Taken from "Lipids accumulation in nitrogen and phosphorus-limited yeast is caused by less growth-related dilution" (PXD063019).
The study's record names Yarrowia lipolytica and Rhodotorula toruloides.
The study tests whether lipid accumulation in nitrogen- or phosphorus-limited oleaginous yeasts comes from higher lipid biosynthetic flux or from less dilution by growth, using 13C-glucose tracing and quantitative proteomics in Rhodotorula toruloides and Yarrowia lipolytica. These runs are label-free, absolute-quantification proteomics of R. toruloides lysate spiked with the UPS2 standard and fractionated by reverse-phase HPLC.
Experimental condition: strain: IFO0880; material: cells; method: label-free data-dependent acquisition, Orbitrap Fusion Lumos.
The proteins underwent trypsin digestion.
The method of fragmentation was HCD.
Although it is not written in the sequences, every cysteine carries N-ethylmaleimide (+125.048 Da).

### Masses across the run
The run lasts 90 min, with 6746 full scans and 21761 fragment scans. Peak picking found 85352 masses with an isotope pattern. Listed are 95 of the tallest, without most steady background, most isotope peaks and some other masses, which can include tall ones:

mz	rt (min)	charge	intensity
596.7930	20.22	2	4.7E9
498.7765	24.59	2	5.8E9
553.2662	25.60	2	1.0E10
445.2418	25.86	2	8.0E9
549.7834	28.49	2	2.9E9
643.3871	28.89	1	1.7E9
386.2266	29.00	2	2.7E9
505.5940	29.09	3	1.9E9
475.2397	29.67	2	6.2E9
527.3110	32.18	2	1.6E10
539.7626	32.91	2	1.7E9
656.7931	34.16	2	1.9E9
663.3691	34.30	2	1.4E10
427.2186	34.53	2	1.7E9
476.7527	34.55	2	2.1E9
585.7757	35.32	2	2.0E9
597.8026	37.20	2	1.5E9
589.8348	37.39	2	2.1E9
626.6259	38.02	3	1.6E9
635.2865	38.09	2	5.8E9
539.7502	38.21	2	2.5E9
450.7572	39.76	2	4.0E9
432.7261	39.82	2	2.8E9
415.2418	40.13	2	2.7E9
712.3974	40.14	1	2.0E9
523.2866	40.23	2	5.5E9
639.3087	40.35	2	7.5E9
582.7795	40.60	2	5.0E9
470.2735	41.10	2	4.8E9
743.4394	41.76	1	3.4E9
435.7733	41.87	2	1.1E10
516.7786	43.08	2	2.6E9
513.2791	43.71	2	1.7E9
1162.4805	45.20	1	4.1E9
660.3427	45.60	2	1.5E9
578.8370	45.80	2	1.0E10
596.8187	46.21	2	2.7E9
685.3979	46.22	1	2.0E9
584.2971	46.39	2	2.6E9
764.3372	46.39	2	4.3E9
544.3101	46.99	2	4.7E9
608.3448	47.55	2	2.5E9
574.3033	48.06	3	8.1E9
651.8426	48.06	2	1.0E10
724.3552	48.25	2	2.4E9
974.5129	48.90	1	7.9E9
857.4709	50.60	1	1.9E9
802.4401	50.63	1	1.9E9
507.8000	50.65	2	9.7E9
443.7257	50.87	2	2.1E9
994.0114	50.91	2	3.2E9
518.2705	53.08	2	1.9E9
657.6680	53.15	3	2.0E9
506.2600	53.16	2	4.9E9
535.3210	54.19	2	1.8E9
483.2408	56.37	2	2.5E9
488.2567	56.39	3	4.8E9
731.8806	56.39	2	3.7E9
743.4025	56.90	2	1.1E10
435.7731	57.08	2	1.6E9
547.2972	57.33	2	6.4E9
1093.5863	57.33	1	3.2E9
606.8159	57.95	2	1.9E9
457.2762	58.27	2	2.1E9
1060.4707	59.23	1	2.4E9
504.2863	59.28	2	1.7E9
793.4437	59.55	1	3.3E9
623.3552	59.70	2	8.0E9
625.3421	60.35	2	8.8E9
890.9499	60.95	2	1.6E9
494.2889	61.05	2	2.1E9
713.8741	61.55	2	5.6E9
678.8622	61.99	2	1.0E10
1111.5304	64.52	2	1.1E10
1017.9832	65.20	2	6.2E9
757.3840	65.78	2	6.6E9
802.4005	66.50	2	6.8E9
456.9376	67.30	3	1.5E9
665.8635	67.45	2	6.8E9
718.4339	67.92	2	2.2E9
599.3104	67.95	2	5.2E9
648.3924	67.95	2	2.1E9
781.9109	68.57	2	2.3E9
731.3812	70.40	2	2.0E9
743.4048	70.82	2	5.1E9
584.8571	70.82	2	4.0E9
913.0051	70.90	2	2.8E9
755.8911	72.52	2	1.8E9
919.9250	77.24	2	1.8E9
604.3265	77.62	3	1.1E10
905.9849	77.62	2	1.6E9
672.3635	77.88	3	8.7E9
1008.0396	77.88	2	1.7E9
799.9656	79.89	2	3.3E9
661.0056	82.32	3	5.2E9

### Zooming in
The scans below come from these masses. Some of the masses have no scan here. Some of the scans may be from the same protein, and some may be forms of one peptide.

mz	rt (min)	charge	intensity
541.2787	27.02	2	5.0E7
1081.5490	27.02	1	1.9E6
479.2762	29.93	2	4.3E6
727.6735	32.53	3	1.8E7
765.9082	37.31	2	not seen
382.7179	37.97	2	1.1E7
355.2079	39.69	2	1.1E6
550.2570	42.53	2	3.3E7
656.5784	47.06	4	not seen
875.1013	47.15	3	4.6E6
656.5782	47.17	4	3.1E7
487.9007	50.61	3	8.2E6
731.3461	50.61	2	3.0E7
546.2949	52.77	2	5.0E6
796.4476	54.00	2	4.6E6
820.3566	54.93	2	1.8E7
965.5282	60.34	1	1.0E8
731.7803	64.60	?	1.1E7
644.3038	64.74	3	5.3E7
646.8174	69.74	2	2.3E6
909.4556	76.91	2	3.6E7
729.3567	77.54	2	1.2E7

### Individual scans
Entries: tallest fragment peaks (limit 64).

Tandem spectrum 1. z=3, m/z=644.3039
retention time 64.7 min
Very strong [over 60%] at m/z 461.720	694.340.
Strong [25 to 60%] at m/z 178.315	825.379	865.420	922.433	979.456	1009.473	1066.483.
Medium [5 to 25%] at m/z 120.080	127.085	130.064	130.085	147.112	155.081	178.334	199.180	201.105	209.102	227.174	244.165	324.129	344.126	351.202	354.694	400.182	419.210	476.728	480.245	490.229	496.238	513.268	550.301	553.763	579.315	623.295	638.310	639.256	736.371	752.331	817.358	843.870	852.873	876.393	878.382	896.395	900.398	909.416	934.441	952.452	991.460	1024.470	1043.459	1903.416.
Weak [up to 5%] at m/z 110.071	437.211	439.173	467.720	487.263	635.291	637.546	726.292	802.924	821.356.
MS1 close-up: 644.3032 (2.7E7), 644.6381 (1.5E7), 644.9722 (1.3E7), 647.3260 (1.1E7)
Proposed sequence: ILAHDWESGPMDVEGFK - 99%
Ions assigned:
y1: 147.112
y3: 351.202
y4: 480.245
y5: 579.315
y6: 694.340
y7: 825.379
y8: 922.433
y8 2+: 461.720
y9: 979.456
y9 2+: 490.229
y10: 1066.483
y14 2+: 817.358
y15 2+: 852.873
y16 2+: 909.416
b2: 227.174
b5: 550.301
b6: 736.371
b7: 865.420
b8: 952.452
b8 2+: 476.728
b9: 1009.473
b10 2+: 553.763
y1-NH3: 130.085
y15-H2O 2+: 843.870
y16-H2O 2+: 900.398
b8-H2O: 934.441
b8-H2O 2+: 467.720
b9-H2O: 991.460
b9-H2O 2+: 496.238
a2: 199.180
parent-H2O 3+: 638.310
internal-GP-CO: 127.085
internal-GP: 155.081
internal-AH: 209.102
internal-AHD: 324.129
internal-PMD: 344.126
internal-LAHD: 437.211
internal-HDW: 439.173
H immonium: 110.071
F immonium: 120.080

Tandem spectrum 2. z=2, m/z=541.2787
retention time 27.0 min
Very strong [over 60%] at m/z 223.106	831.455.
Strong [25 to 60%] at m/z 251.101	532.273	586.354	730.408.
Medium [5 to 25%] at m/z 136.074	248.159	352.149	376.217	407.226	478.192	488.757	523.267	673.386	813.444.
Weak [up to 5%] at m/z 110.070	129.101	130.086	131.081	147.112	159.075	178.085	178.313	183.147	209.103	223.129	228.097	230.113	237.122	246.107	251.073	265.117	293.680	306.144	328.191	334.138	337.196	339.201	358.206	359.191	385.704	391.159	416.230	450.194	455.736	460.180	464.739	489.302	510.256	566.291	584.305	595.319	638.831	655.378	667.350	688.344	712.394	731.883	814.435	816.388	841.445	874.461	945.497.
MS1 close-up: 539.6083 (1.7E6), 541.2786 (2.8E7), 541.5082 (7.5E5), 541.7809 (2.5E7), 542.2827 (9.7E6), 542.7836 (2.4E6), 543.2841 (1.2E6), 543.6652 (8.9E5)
Proposed sequence: SYTGSPIQTK - 99%
Ions assigned:
y1: 147.112
y2: 248.159
y3: 376.217
y4: 489.302
y5: 586.354
y5 2+: 293.680
y6: 673.386
y6 2+: 337.196
y7: 730.408
y8: 831.455
y8 2+: 416.230
b2: 251.101
b3: 352.149
y1-H2O: 129.101
y1-NH3: 130.086
y3-H2O: 358.206
y3-NH3: 359.191
y6-H2O: 655.378
y6-H2O 2+: 328.191
y7-H2O: 712.394
y8-H2O: 813.444
y8-NH3: 814.435
y8-H2O 2+: 407.226
y9-H2O 2+: 488.757
b3-H2O: 334.138
b4-H2O: 391.159
b5-H2O: 478.192
b8-H2O: 816.388
a2: 223.106
parent-H2O 2+: 532.273
internal-TG-CO: 131.081
internal-TG: 159.075
internal-TGS-H2O: 228.097
internal-QT: 230.113
internal-YT-CO: 237.122
internal-TGS: 246.107
internal-YT: 265.117
internal-PIQ: 339.201
Y immonium: 136.074

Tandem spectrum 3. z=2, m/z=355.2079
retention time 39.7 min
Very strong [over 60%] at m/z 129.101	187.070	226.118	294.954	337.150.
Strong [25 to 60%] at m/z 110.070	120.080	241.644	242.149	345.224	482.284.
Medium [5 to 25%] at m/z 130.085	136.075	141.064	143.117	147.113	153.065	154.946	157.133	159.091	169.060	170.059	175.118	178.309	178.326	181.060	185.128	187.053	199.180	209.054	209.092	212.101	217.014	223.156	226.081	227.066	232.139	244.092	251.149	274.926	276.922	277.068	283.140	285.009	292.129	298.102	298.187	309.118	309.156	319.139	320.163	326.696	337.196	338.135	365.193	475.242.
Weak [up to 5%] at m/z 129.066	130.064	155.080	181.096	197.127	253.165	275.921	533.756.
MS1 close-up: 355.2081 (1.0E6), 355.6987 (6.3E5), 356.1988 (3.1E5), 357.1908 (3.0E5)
Proposed sequence: unidentified

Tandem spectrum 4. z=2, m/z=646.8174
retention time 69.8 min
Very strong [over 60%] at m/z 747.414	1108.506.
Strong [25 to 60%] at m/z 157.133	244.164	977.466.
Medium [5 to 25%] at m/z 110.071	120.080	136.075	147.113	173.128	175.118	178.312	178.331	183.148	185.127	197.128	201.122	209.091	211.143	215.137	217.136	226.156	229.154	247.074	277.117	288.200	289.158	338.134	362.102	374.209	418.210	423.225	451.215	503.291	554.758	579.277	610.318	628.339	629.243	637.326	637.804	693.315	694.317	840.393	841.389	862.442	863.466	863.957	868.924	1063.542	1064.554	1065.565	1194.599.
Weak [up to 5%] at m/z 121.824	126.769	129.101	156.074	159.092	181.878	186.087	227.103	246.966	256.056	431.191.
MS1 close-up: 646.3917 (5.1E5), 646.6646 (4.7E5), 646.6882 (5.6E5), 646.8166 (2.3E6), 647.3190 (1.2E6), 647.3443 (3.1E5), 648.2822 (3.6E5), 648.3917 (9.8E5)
Proposed sequence: AIMDDPFTNLR - 99%
Ions assigned:
y1: 175.118
y2: 288.200
y4: 503.291
y6: 747.414
y6 2+: 374.209
y7: 862.442
y8: 977.466
y9: 1108.506
y9 2+: 554.758
b2: 185.127
b4: 431.191
a2: 157.133
parent-H2O 2+: 637.804
internal-MD: 247.074
internal-MDD: 362.102
F immonium: 120.080

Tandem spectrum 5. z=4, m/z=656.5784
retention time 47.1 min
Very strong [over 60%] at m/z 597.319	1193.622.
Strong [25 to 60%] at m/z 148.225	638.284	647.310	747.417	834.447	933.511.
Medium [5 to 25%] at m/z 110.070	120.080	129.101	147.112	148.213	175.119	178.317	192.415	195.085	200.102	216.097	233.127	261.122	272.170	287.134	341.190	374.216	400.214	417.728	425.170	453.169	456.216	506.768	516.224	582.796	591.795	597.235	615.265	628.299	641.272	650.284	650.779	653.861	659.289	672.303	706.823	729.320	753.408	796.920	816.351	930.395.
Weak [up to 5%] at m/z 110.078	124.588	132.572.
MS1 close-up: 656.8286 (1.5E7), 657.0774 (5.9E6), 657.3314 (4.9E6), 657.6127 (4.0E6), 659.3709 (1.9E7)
Proposed sequence: ARGEGSGGGSNTSGAAIPYVSPLQHPR - 99%
Ions assigned:
y1: 175.119
y2: 272.170
y6: 747.417
y6 2+: 374.216
y7: 834.447
y7 2+: 417.728
y8: 933.511
y10: 1193.622
y10 2+: 597.319
y11 2+: 653.861
y14 2+: 753.408
y15 2+: 796.920
b8: 672.303
b9: 729.320
b10: 816.351
b11: 930.395
b12 2+: 516.224
b16 2+: 659.289
b15-NH3 2+: 615.265
b16-H2O 2+: 650.284
b16-NH3 2+: 650.779
b17-H2O 2+: 706.823
internal-GAA: 200.102
internal-NT: 216.097
internal-PY-CO: 233.127
internal-PY: 261.122
internal-SGAA: 287.134
H immonium: 110.070

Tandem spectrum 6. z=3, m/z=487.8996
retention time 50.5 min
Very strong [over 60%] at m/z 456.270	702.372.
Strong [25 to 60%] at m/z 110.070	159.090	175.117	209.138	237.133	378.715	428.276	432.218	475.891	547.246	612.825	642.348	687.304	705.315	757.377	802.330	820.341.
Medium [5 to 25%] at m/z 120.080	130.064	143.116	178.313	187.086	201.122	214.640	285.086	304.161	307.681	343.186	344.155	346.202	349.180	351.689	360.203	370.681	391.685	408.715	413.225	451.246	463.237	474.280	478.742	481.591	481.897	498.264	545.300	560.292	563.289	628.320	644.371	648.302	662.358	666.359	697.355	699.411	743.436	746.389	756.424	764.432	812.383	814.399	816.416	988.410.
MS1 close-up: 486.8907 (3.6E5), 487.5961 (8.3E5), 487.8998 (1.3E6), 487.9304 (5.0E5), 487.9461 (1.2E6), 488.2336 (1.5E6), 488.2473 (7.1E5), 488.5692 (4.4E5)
Proposed sequence: RWIWDGTDQER - 99%
Ions assigned:
y1: 175.117
y2: 304.161
y3: 432.218
y4: 547.246
y6: 705.315
y7: 820.341
b2: 343.186
b3: 456.270
b4: 642.348
b5: 757.377
b6: 814.399
y6-H2O: 687.304
y6-H2O 2+: 344.155
y7-H2O: 802.330
y8-H2O: 988.410
b5-NH3 2+: 370.681
a3: 428.276
parent-H2O 3+: 481.897
W immonium: 159.090

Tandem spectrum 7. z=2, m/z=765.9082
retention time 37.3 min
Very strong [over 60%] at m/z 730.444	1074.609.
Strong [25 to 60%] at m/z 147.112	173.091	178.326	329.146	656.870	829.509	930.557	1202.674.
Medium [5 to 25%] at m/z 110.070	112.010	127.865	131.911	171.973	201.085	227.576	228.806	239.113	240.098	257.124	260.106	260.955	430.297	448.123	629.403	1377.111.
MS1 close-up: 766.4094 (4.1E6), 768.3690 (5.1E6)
Proposed sequence: AEQQGSTVTAQAIVK - 99%
Ions assigned:
y1: 147.112
y4: 430.297
y6: 629.403
y7: 730.444
y8: 829.509
y9: 930.557
y11: 1074.609
y12: 1202.674
b2: 201.085
b3: 329.146
y13-H2O 2+: 656.870
a2: 173.091
internal-QQ: 257.124

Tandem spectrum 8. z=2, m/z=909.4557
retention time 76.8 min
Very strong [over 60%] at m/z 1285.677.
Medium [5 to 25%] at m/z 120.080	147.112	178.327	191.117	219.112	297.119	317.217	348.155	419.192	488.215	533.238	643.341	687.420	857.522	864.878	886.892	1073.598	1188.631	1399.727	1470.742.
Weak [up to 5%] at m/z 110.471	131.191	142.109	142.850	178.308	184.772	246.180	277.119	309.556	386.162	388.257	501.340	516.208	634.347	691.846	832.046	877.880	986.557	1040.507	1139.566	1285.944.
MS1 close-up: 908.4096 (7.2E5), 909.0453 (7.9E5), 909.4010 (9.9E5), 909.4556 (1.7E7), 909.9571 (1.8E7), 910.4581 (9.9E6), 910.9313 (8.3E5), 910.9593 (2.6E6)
Proposed sequence: AFEANPDSEGIWLAAVK - 99%
Ions assigned:
y1: 147.112
y2: 246.180
y3: 317.217
y4: 388.257
y5: 501.340
y6: 687.420
y8: 857.522
y9: 986.557
y10: 1073.598
y11: 1188.631
y12: 1285.677
y12 2+: 643.341
y13: 1399.727
y14: 1470.742
b2: 219.112
b3: 348.155
b4: 419.192
b5: 533.238
y12-H2O 2+: 634.347
y13-NH3 2+: 691.846
b5-NH3: 516.208
a2: 191.117
internal-FE: 277.119
F immonium: 120.080

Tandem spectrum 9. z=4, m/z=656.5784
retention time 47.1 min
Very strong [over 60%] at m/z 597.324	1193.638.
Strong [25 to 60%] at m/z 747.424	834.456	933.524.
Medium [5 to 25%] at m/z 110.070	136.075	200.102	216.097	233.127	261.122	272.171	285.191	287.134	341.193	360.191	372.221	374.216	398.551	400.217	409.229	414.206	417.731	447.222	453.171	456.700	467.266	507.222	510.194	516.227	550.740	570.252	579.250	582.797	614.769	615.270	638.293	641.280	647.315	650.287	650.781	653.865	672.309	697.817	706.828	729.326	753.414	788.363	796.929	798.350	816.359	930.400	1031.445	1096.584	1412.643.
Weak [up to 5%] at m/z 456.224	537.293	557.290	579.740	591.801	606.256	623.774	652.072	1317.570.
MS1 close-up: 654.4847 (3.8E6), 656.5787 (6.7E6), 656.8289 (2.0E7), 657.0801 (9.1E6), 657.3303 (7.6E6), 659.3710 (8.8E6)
Same precursor as scan 5 and at about the same time. The peaks in common include that scan's y7, y7 2+, y8, y10, y10 2+, y11 2+, y14 2+ and y15 2+.
Proposed sequence: ARGEGSGGGSNTSGAAIPYVSPLQHPR - 99%
Ions assigned:
y2: 272.171
y3: 409.229
y4: 537.293
y6: 747.424
y6 2+: 374.216
y7: 834.456
y7 2+: 417.731
y8: 933.524
y8 2+: 467.266
y9: 1096.584
y10: 1193.638
y10 2+: 597.324
y10 3+: 398.551
y11 2+: 653.865
y14 2+: 753.414
y15 2+: 796.929
b4: 414.206
b8: 672.309
b9: 729.326
b10: 816.359
b11: 930.400
b12: 1031.445
b12 2+: 516.227
b15 2+: 623.774
b16: 1317.570
b10-H2O: 798.350
b11-H2O 2+: 456.700
b12-H2O 2+: 507.222
b13-H2O 2+: 550.740
b14-H2O 2+: 579.250
b14-NH3 2+: 579.740
b15-H2O 2+: 614.769
b16-H2O 2+: 650.287
b16-NH3 2+: 650.781
b17-H2O: 1412.643
b17-H2O 2+: 706.828
a10: 788.363
parent-H2O 4+: 652.072
internal-GAA: 200.102
internal-NT: 216.097
internal-PY-CO: 233.127
internal-PY: 261.122
internal-SGAA: 287.134
internal-PYV: 360.191
internal-PYVS: 447.222
H immonium: 110.070
Y immonium: 136.075

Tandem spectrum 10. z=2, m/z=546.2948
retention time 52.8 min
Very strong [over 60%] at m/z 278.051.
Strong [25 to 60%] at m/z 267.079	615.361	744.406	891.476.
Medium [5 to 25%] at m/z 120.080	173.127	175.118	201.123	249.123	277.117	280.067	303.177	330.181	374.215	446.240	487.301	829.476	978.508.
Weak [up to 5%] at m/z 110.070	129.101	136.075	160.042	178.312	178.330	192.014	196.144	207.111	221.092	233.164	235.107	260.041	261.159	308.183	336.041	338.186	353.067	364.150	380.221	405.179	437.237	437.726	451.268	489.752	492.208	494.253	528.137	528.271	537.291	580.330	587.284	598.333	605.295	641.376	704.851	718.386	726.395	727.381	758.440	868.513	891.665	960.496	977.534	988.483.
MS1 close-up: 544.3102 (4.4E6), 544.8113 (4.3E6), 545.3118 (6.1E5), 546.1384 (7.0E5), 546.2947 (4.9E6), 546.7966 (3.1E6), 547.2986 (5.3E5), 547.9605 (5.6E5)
Proposed sequence: LSFEQIAQR - 99%
Ions assigned:
y1: 175.118
y2: 303.177
y3: 374.215
y4: 487.301
y5: 615.361
y5 2+: 308.183
y6: 744.406
y7: 891.476
y7 2+: 446.240
y8: 978.508
y8 2+: 489.752
b2: 201.123
b5: 605.295
b6: 718.386
y5-NH3: 598.333
y6-H2O: 726.395
y6-NH3: 727.381
y7-H2O 2+: 437.237
y7-NH3 2+: 437.726
y8-H2O: 960.496
b3-H2O: 330.181
b5-H2O: 587.284
a2: 173.127
parent-H2O 2+: 537.291
internal-SF-CO: 207.111
internal-SF: 235.107
internal-FE-CO: 249.123
internal-FE: 277.117
internal-SFE: 364.150
internal-FEQ: 405.179
internal-SFEQ: 492.208
F immonium: 120.080

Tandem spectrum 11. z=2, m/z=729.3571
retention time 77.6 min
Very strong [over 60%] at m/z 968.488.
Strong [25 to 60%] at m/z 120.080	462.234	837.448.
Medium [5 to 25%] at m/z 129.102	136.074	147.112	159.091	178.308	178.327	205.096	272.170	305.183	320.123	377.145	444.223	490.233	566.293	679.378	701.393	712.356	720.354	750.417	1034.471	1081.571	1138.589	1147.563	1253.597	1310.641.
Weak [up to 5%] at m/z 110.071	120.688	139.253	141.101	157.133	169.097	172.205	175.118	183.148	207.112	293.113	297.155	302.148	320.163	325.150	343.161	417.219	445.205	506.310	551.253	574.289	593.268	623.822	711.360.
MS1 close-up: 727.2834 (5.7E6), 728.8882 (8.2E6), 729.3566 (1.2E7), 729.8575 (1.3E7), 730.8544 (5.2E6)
Proposed sequence: FGDGIMSAINFSAK - 99%
Ions assigned:
y1: 147.112
y3: 305.183
y5: 566.293
y6: 679.378
y7: 750.417
y8: 837.448
y9: 968.488
y10: 1081.571
y11: 1138.589
y13: 1310.641
b2: 205.096
b3: 320.123
b4: 377.145
b5: 490.233
y1-H2O: 129.102
a5: 462.234
parent-H2O 2+: 720.354
internal-GDGI: 343.161
F immonium: 120.080

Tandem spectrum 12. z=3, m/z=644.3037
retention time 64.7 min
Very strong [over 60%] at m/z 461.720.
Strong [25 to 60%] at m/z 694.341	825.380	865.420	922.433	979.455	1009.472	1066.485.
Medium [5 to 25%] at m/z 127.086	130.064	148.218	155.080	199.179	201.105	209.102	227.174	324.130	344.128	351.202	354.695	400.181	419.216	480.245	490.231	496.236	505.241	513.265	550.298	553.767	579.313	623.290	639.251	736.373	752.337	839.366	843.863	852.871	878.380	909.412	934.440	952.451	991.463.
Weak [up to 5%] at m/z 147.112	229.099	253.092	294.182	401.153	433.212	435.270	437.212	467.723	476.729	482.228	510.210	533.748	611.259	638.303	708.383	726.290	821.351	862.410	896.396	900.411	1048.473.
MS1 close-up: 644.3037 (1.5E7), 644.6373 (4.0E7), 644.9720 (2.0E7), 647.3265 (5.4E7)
The same precursor as scan 1 and at about the same time. Recurring here: scan 1's y7, y8, y8 2+, y9, y9 2+, y10, y15 2+ and y16 2+.
Proposed sequence: ILAHDWESGPMDVEGFK - 99%
Ions assigned:
y1: 147.112
y2: 294.182
y3: 351.202
y4: 480.245
y5: 579.313
y6: 694.341
y7: 825.380
y8: 922.433
y8 2+: 461.720
y9: 979.455
y9 2+: 490.231
y10: 1066.485
y10 2+: 533.748
y15 2+: 852.871
y16 2+: 909.412
b2: 227.174
b4: 435.270
b5: 550.298
b6: 736.373
b7: 865.420
b7 2+: 433.212
b8: 952.451
b8 2+: 476.729
b9: 1009.472
b9 2+: 505.241
b10 2+: 553.767
y10-H2O: 1048.473
y15-H2O 2+: 843.863
y16-H2O 2+: 900.411
b8-H2O: 934.440
b8-H2O 2+: 467.723
b9-H2O: 991.463
b9-H2O 2+: 496.236
a2: 199.179
a6: 708.383
parent-H2O 3+: 638.303
internal-GP-CO: 127.086
internal-GP: 155.080
internal-PM-CO: 201.105
internal-AH: 209.102
internal-PM: 229.099
internal-HD: 253.092
internal-AHD: 324.130
internal-PMD: 344.128
internal-LAHD: 437.212
internal-AHDW: 510.210

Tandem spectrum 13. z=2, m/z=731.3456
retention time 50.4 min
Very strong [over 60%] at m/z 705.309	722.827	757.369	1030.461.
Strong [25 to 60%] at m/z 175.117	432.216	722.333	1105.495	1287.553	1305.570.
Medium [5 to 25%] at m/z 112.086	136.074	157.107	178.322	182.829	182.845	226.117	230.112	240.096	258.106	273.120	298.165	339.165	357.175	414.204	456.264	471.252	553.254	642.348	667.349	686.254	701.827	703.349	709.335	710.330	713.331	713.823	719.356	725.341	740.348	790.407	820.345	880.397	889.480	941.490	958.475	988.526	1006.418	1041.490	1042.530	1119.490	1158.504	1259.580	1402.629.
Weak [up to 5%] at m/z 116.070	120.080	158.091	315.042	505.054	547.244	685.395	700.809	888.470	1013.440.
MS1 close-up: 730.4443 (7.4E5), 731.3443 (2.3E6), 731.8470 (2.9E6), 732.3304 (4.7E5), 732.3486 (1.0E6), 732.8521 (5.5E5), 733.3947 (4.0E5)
The same neutral mass as scan 6, at another charge and at about the same time. Shared peaks include scan 6's b3, b4, b5, y1, y3, y4, y6 and y7.
Proposed sequence: RWIWDGTDQER - 99%
Ions assigned:
y1: 175.117
y3: 432.216
y4: 547.244
y6: 705.309
y7: 820.345
y8: 1006.418
y9: 1119.490
y10: 1305.570
b3: 456.264
b4: 642.348
b5: 757.369
b8: 1030.461
b9: 1158.504
b10: 1287.553
y1-H2O: 157.107
y1-NH3: 158.091
y3-H2O: 414.204
b5-NH3: 740.348
b8-NH3: 1013.440
parent-H2O 2+: 722.333
parent-NH3 2+: 722.827
internal-QE-CO: 230.112
internal-QE-H2O: 240.096
internal-QE: 258.106
R-NH3 immonium: 112.086

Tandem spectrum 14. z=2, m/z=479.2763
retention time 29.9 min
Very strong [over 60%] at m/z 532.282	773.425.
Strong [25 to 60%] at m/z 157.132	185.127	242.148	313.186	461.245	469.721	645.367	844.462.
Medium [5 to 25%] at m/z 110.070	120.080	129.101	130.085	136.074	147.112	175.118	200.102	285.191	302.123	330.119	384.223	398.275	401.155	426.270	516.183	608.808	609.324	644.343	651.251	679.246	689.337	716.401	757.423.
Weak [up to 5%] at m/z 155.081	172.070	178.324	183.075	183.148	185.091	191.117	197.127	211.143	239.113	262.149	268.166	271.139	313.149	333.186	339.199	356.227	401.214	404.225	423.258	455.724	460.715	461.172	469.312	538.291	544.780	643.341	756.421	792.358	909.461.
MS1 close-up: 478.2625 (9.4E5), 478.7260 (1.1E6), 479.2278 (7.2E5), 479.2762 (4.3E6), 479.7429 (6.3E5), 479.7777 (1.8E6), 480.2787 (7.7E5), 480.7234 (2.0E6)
Proposed sequence: IAGALAGAASR - 99%
Ions assigned:
y1: 175.118
y2: 262.149
y3: 333.186
y4: 404.225
y5: 461.245
y6: 532.282
y7: 645.367
y8: 716.401
y9: 773.425
y10: 844.462
b2: 185.127
b3: 242.148
b4: 313.186
b5: 426.270
a2: 157.132
a4: 285.191
a5: 398.275
internal-AGA: 200.102
internal-AGAA: 271.139

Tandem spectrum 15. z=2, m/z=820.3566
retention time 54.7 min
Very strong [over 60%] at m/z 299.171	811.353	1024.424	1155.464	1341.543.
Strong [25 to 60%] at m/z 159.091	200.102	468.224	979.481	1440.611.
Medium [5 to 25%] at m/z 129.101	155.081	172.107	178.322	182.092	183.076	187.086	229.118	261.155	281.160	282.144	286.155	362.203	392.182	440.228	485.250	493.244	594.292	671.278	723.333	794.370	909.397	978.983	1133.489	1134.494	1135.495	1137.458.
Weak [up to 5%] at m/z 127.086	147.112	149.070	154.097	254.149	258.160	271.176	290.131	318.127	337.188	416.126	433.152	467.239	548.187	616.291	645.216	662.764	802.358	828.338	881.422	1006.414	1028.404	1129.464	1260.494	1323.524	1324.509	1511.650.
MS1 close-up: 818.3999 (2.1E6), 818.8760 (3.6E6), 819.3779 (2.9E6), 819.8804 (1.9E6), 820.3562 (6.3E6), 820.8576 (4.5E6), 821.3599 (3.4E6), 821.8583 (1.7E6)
Proposed sequence: QAVWMDDAETMTNK - 99%
Ions assigned:
y1: 147.112
y2: 261.155
y3: 362.203
y4: 493.244
y5: 594.292
y6: 723.333
y7: 794.370
y8: 909.397
y9: 1024.424
y10: 1155.464
y11: 1341.543
y11 2+: 671.278
y12: 1440.611
y13: 1511.650
b2: 200.102
b3: 299.171
b4: 485.250
b5: 616.291
y1-H2O: 129.101
y9-H2O: 1006.414
y10-H2O: 1137.458
y11-H2O: 1323.524
y11-NH3: 1324.509
y11-NH3 2+: 662.764
b2-H2O: 182.092
b2-NH3: 183.076
b3-H2O: 281.160
b3-NH3: 282.144
b4-H2O: 467.239
b4-NH3: 468.224
b7-H2O: 828.338
b9-H2O: 1028.404
b10-H2O: 1129.464
b11-H2O: 1260.494
a2: 172.107
a3: 271.176
parent-H2O 2+: 811.353
internal-VW-CO: 258.160
internal-VW: 286.155
internal-WM-CO: 290.131
internal-WM: 318.127
internal-WMD: 433.152
W immonium: 159.091

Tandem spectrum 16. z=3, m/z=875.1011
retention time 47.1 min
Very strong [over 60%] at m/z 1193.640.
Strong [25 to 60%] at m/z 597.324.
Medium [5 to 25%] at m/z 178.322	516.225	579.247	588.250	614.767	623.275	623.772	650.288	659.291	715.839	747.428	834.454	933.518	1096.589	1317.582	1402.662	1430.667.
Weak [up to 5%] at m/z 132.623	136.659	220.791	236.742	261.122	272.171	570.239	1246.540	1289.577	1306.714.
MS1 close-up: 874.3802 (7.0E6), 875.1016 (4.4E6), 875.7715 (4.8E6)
The same neutral mass as scan 5, in a different charge state and at about the same time. Shared peaks include that scan's b12 2+, b16 2+, y2, y6, y7, y8, y10 and y10 2+.
Proposed sequence: ARGEGSGGGSNTSGAAIPYVSPLQHPR - 90%
Ions assigned:
y2: 272.171
y6: 747.428
y7: 834.454
y8: 933.518
y9: 1096.589
y10: 1193.640
y10 2+: 597.324
y11: 1306.714
b12 2+: 516.225
b14 2+: 588.250
b15: 1246.540
b15 2+: 623.772
b16: 1317.582
b16 2+: 659.291
b17: 1430.667
b17 2+: 715.839
b14-H2O 2+: 579.247
b15-H2O 2+: 614.767
b16-H2O 2+: 650.288
a16: 1289.577
a17: 1402.662
internal-PY: 261.122

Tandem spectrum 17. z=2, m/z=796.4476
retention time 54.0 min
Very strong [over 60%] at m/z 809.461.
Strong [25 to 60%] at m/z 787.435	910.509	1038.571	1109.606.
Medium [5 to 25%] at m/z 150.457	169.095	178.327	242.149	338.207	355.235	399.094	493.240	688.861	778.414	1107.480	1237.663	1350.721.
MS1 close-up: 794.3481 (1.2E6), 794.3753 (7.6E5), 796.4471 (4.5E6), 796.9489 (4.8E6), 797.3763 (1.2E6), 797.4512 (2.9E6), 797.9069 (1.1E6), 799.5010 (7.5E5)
Proposed sequence: QLLQAQTPPNLAAAR - 90%
Ions assigned:
y8: 809.461
y9: 910.509
y10: 1038.571
y11: 1109.606
y12: 1237.663
b2: 242.149
b3: 355.235
b3-NH3: 338.207

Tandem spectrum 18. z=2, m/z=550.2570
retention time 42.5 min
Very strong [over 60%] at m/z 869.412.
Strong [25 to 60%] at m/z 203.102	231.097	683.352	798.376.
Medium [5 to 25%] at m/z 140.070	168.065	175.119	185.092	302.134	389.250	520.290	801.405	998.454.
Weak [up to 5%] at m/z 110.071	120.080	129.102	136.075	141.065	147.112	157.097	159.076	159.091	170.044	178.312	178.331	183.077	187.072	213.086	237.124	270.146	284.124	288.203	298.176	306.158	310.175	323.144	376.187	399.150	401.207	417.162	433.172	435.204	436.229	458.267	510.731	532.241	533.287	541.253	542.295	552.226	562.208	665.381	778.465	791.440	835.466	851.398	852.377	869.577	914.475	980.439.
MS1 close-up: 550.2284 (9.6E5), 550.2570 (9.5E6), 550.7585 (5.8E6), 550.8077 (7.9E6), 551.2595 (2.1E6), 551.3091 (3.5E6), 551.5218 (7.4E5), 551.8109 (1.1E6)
Proposed sequence: TEADYMTLR - 99%
Ions assigned:
y1: 175.119
y2: 288.203
y3: 389.250
y4: 520.290
y5: 683.352
y6: 798.376
y7: 869.412
y8: 998.454
b2: 231.097
b3: 302.134
b4: 417.162
y7-H2O: 851.398
y8-H2O: 980.439
b2-H2O: 213.086
b3-H2O: 284.124
b4-H2O: 399.150
b5-H2O: 562.208
a2: 203.102
parent-H2O 2+: 541.253
internal-AD-CO: 159.076
internal-AD: 187.072
Y immonium: 136.075

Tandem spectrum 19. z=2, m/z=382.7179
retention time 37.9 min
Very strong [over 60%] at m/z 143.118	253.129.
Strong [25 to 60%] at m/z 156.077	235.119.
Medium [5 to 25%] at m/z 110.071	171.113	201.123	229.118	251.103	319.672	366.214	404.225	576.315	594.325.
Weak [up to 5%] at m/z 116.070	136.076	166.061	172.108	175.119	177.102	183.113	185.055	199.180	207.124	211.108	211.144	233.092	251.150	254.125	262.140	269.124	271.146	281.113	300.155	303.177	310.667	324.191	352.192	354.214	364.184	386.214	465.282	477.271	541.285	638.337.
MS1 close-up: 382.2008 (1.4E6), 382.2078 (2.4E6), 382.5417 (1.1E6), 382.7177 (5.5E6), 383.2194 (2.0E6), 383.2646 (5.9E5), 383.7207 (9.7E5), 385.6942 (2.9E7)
Proposed sequence: AVEVIPH - 80%; alternatively AVEVLPH - 15%
Ions assigned for the first candidate:
y1: 156.077
y2: 253.129
y3: 366.214
y4: 465.282
y5: 594.325
b2: 171.113
b3: 300.155
y2-H2O: 235.119
y5-H2O: 576.315
a2: 143.118
internal-VE-CO: 201.123
internal-VE-H2O: 211.108
internal-IP: 211.144
internal-VE: 229.118
H immonium: 110.071

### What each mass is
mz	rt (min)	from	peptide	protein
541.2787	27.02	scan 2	SYTGSPIQTK	Rhomboid-type serine protease (A0A0K3CHS6)
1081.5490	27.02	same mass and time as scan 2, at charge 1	SYTGSPIQTK	Rhomboid-type serine protease (A0A0K3CHS6)
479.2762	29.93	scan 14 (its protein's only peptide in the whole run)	IAGALAGAASR	BY PROTMAP: gi|472586953|gb|EMS24452.1| mitochondrial carrier protein [Rhodosporidium toruloides NP11] gi|647394863|emb|CDR36097.1| RHTO0S01e14202g1_1 [Rhodosporidium toruloides] (A0A0K3CKH7) (rests on one peptide)
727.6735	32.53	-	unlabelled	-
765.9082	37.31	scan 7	AEQQGSTVTAQAIVK	RHTO0S09e04742g1_1 (A0A061B4R0)
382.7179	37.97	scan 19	AVEVIPH (I or L uncertain)	RHTO0S09e04742g1_1 (A0A061B4R0)
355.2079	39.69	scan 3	unlabelled	-
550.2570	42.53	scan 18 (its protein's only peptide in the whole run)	TEADYMTLR	Vacuolar import and degradation protein 21 (A0A0K3CKG9) (rests on one peptide)
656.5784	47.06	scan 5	ARGEGSGGGSNTSGAAIPYVSPLQHPR	Rhomboid-type serine protease (A0A0K3CHS6)
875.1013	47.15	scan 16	ARGEGSGGGSNTSGAAIPYVSPLQHPR	Rhomboid-type serine protease (A0A0K3CHS6)
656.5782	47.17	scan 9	ARGEGSGGGSNTSGAAIPYVSPLQHPR	Rhomboid-type serine protease (A0A0K3CHS6)
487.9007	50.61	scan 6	RWIWDGTDQER	Rhomboid-type serine protease (A0A0K3CHS6)
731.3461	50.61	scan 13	RWIWDGTDQER	Rhomboid-type serine protease (A0A0K3CHS6)
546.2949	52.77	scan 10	LSFEQIAQR	cyn1
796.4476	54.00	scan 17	QLLQAQTPPNLAAAR	RHTO0S09e04742g1_1 (A0A061B4R0)
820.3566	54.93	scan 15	QAVWMDDAETMTNK	RHTO0S09e04742g1_1 (A0A061B4R0)
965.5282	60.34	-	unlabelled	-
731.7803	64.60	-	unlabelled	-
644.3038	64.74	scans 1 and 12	ILAHDWESGPMDVEGFK	Proteophosphoglycan 5 (A0A0K3CNU8)
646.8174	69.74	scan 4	AIMDDPFTNLR	Proteophosphoglycan 5 (A0A0K3CNU8)
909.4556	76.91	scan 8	AFEANPDSEGIWLAAVK	RHTO0S09e04742g1_1 (A0A061B4R0)
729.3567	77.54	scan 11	FGDGIMSAINFSAK	cyn1

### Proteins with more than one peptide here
- Scans 1, 4 and 12: 2 peptides of Proteophosphoglycan 5 (FGENESH: predicted gene_13.53, A0A0K3CNU8). These scans cover residues 172-182 and 249-265 of its 601 residues.
- Scans 2, 5, 6, 9, 13 and 16: 3 peptides of Rhomboid-type serine protease (FGENESH: predicted gene_8.214, A0A0K3CHS6). These scans cover residues 111-137, 330-340 and 378-387 of its 690 residues.
- Scans 7, 8, 15, 17 and 19: 5 peptides of RHTO0S09e04742g1_1 (RHTO0S_09e04742g, A0A061B4R0). These scans cover residues 392-398, 479-493, 506-519, 600-616 and 683-697 of its 906 residues.
- Scans 10 and 11: 2 peptides of Cyanate hydratase (cyn1, A0A511KNC2). These scans cover residues 24-32 and 118-131 of its 158 residues.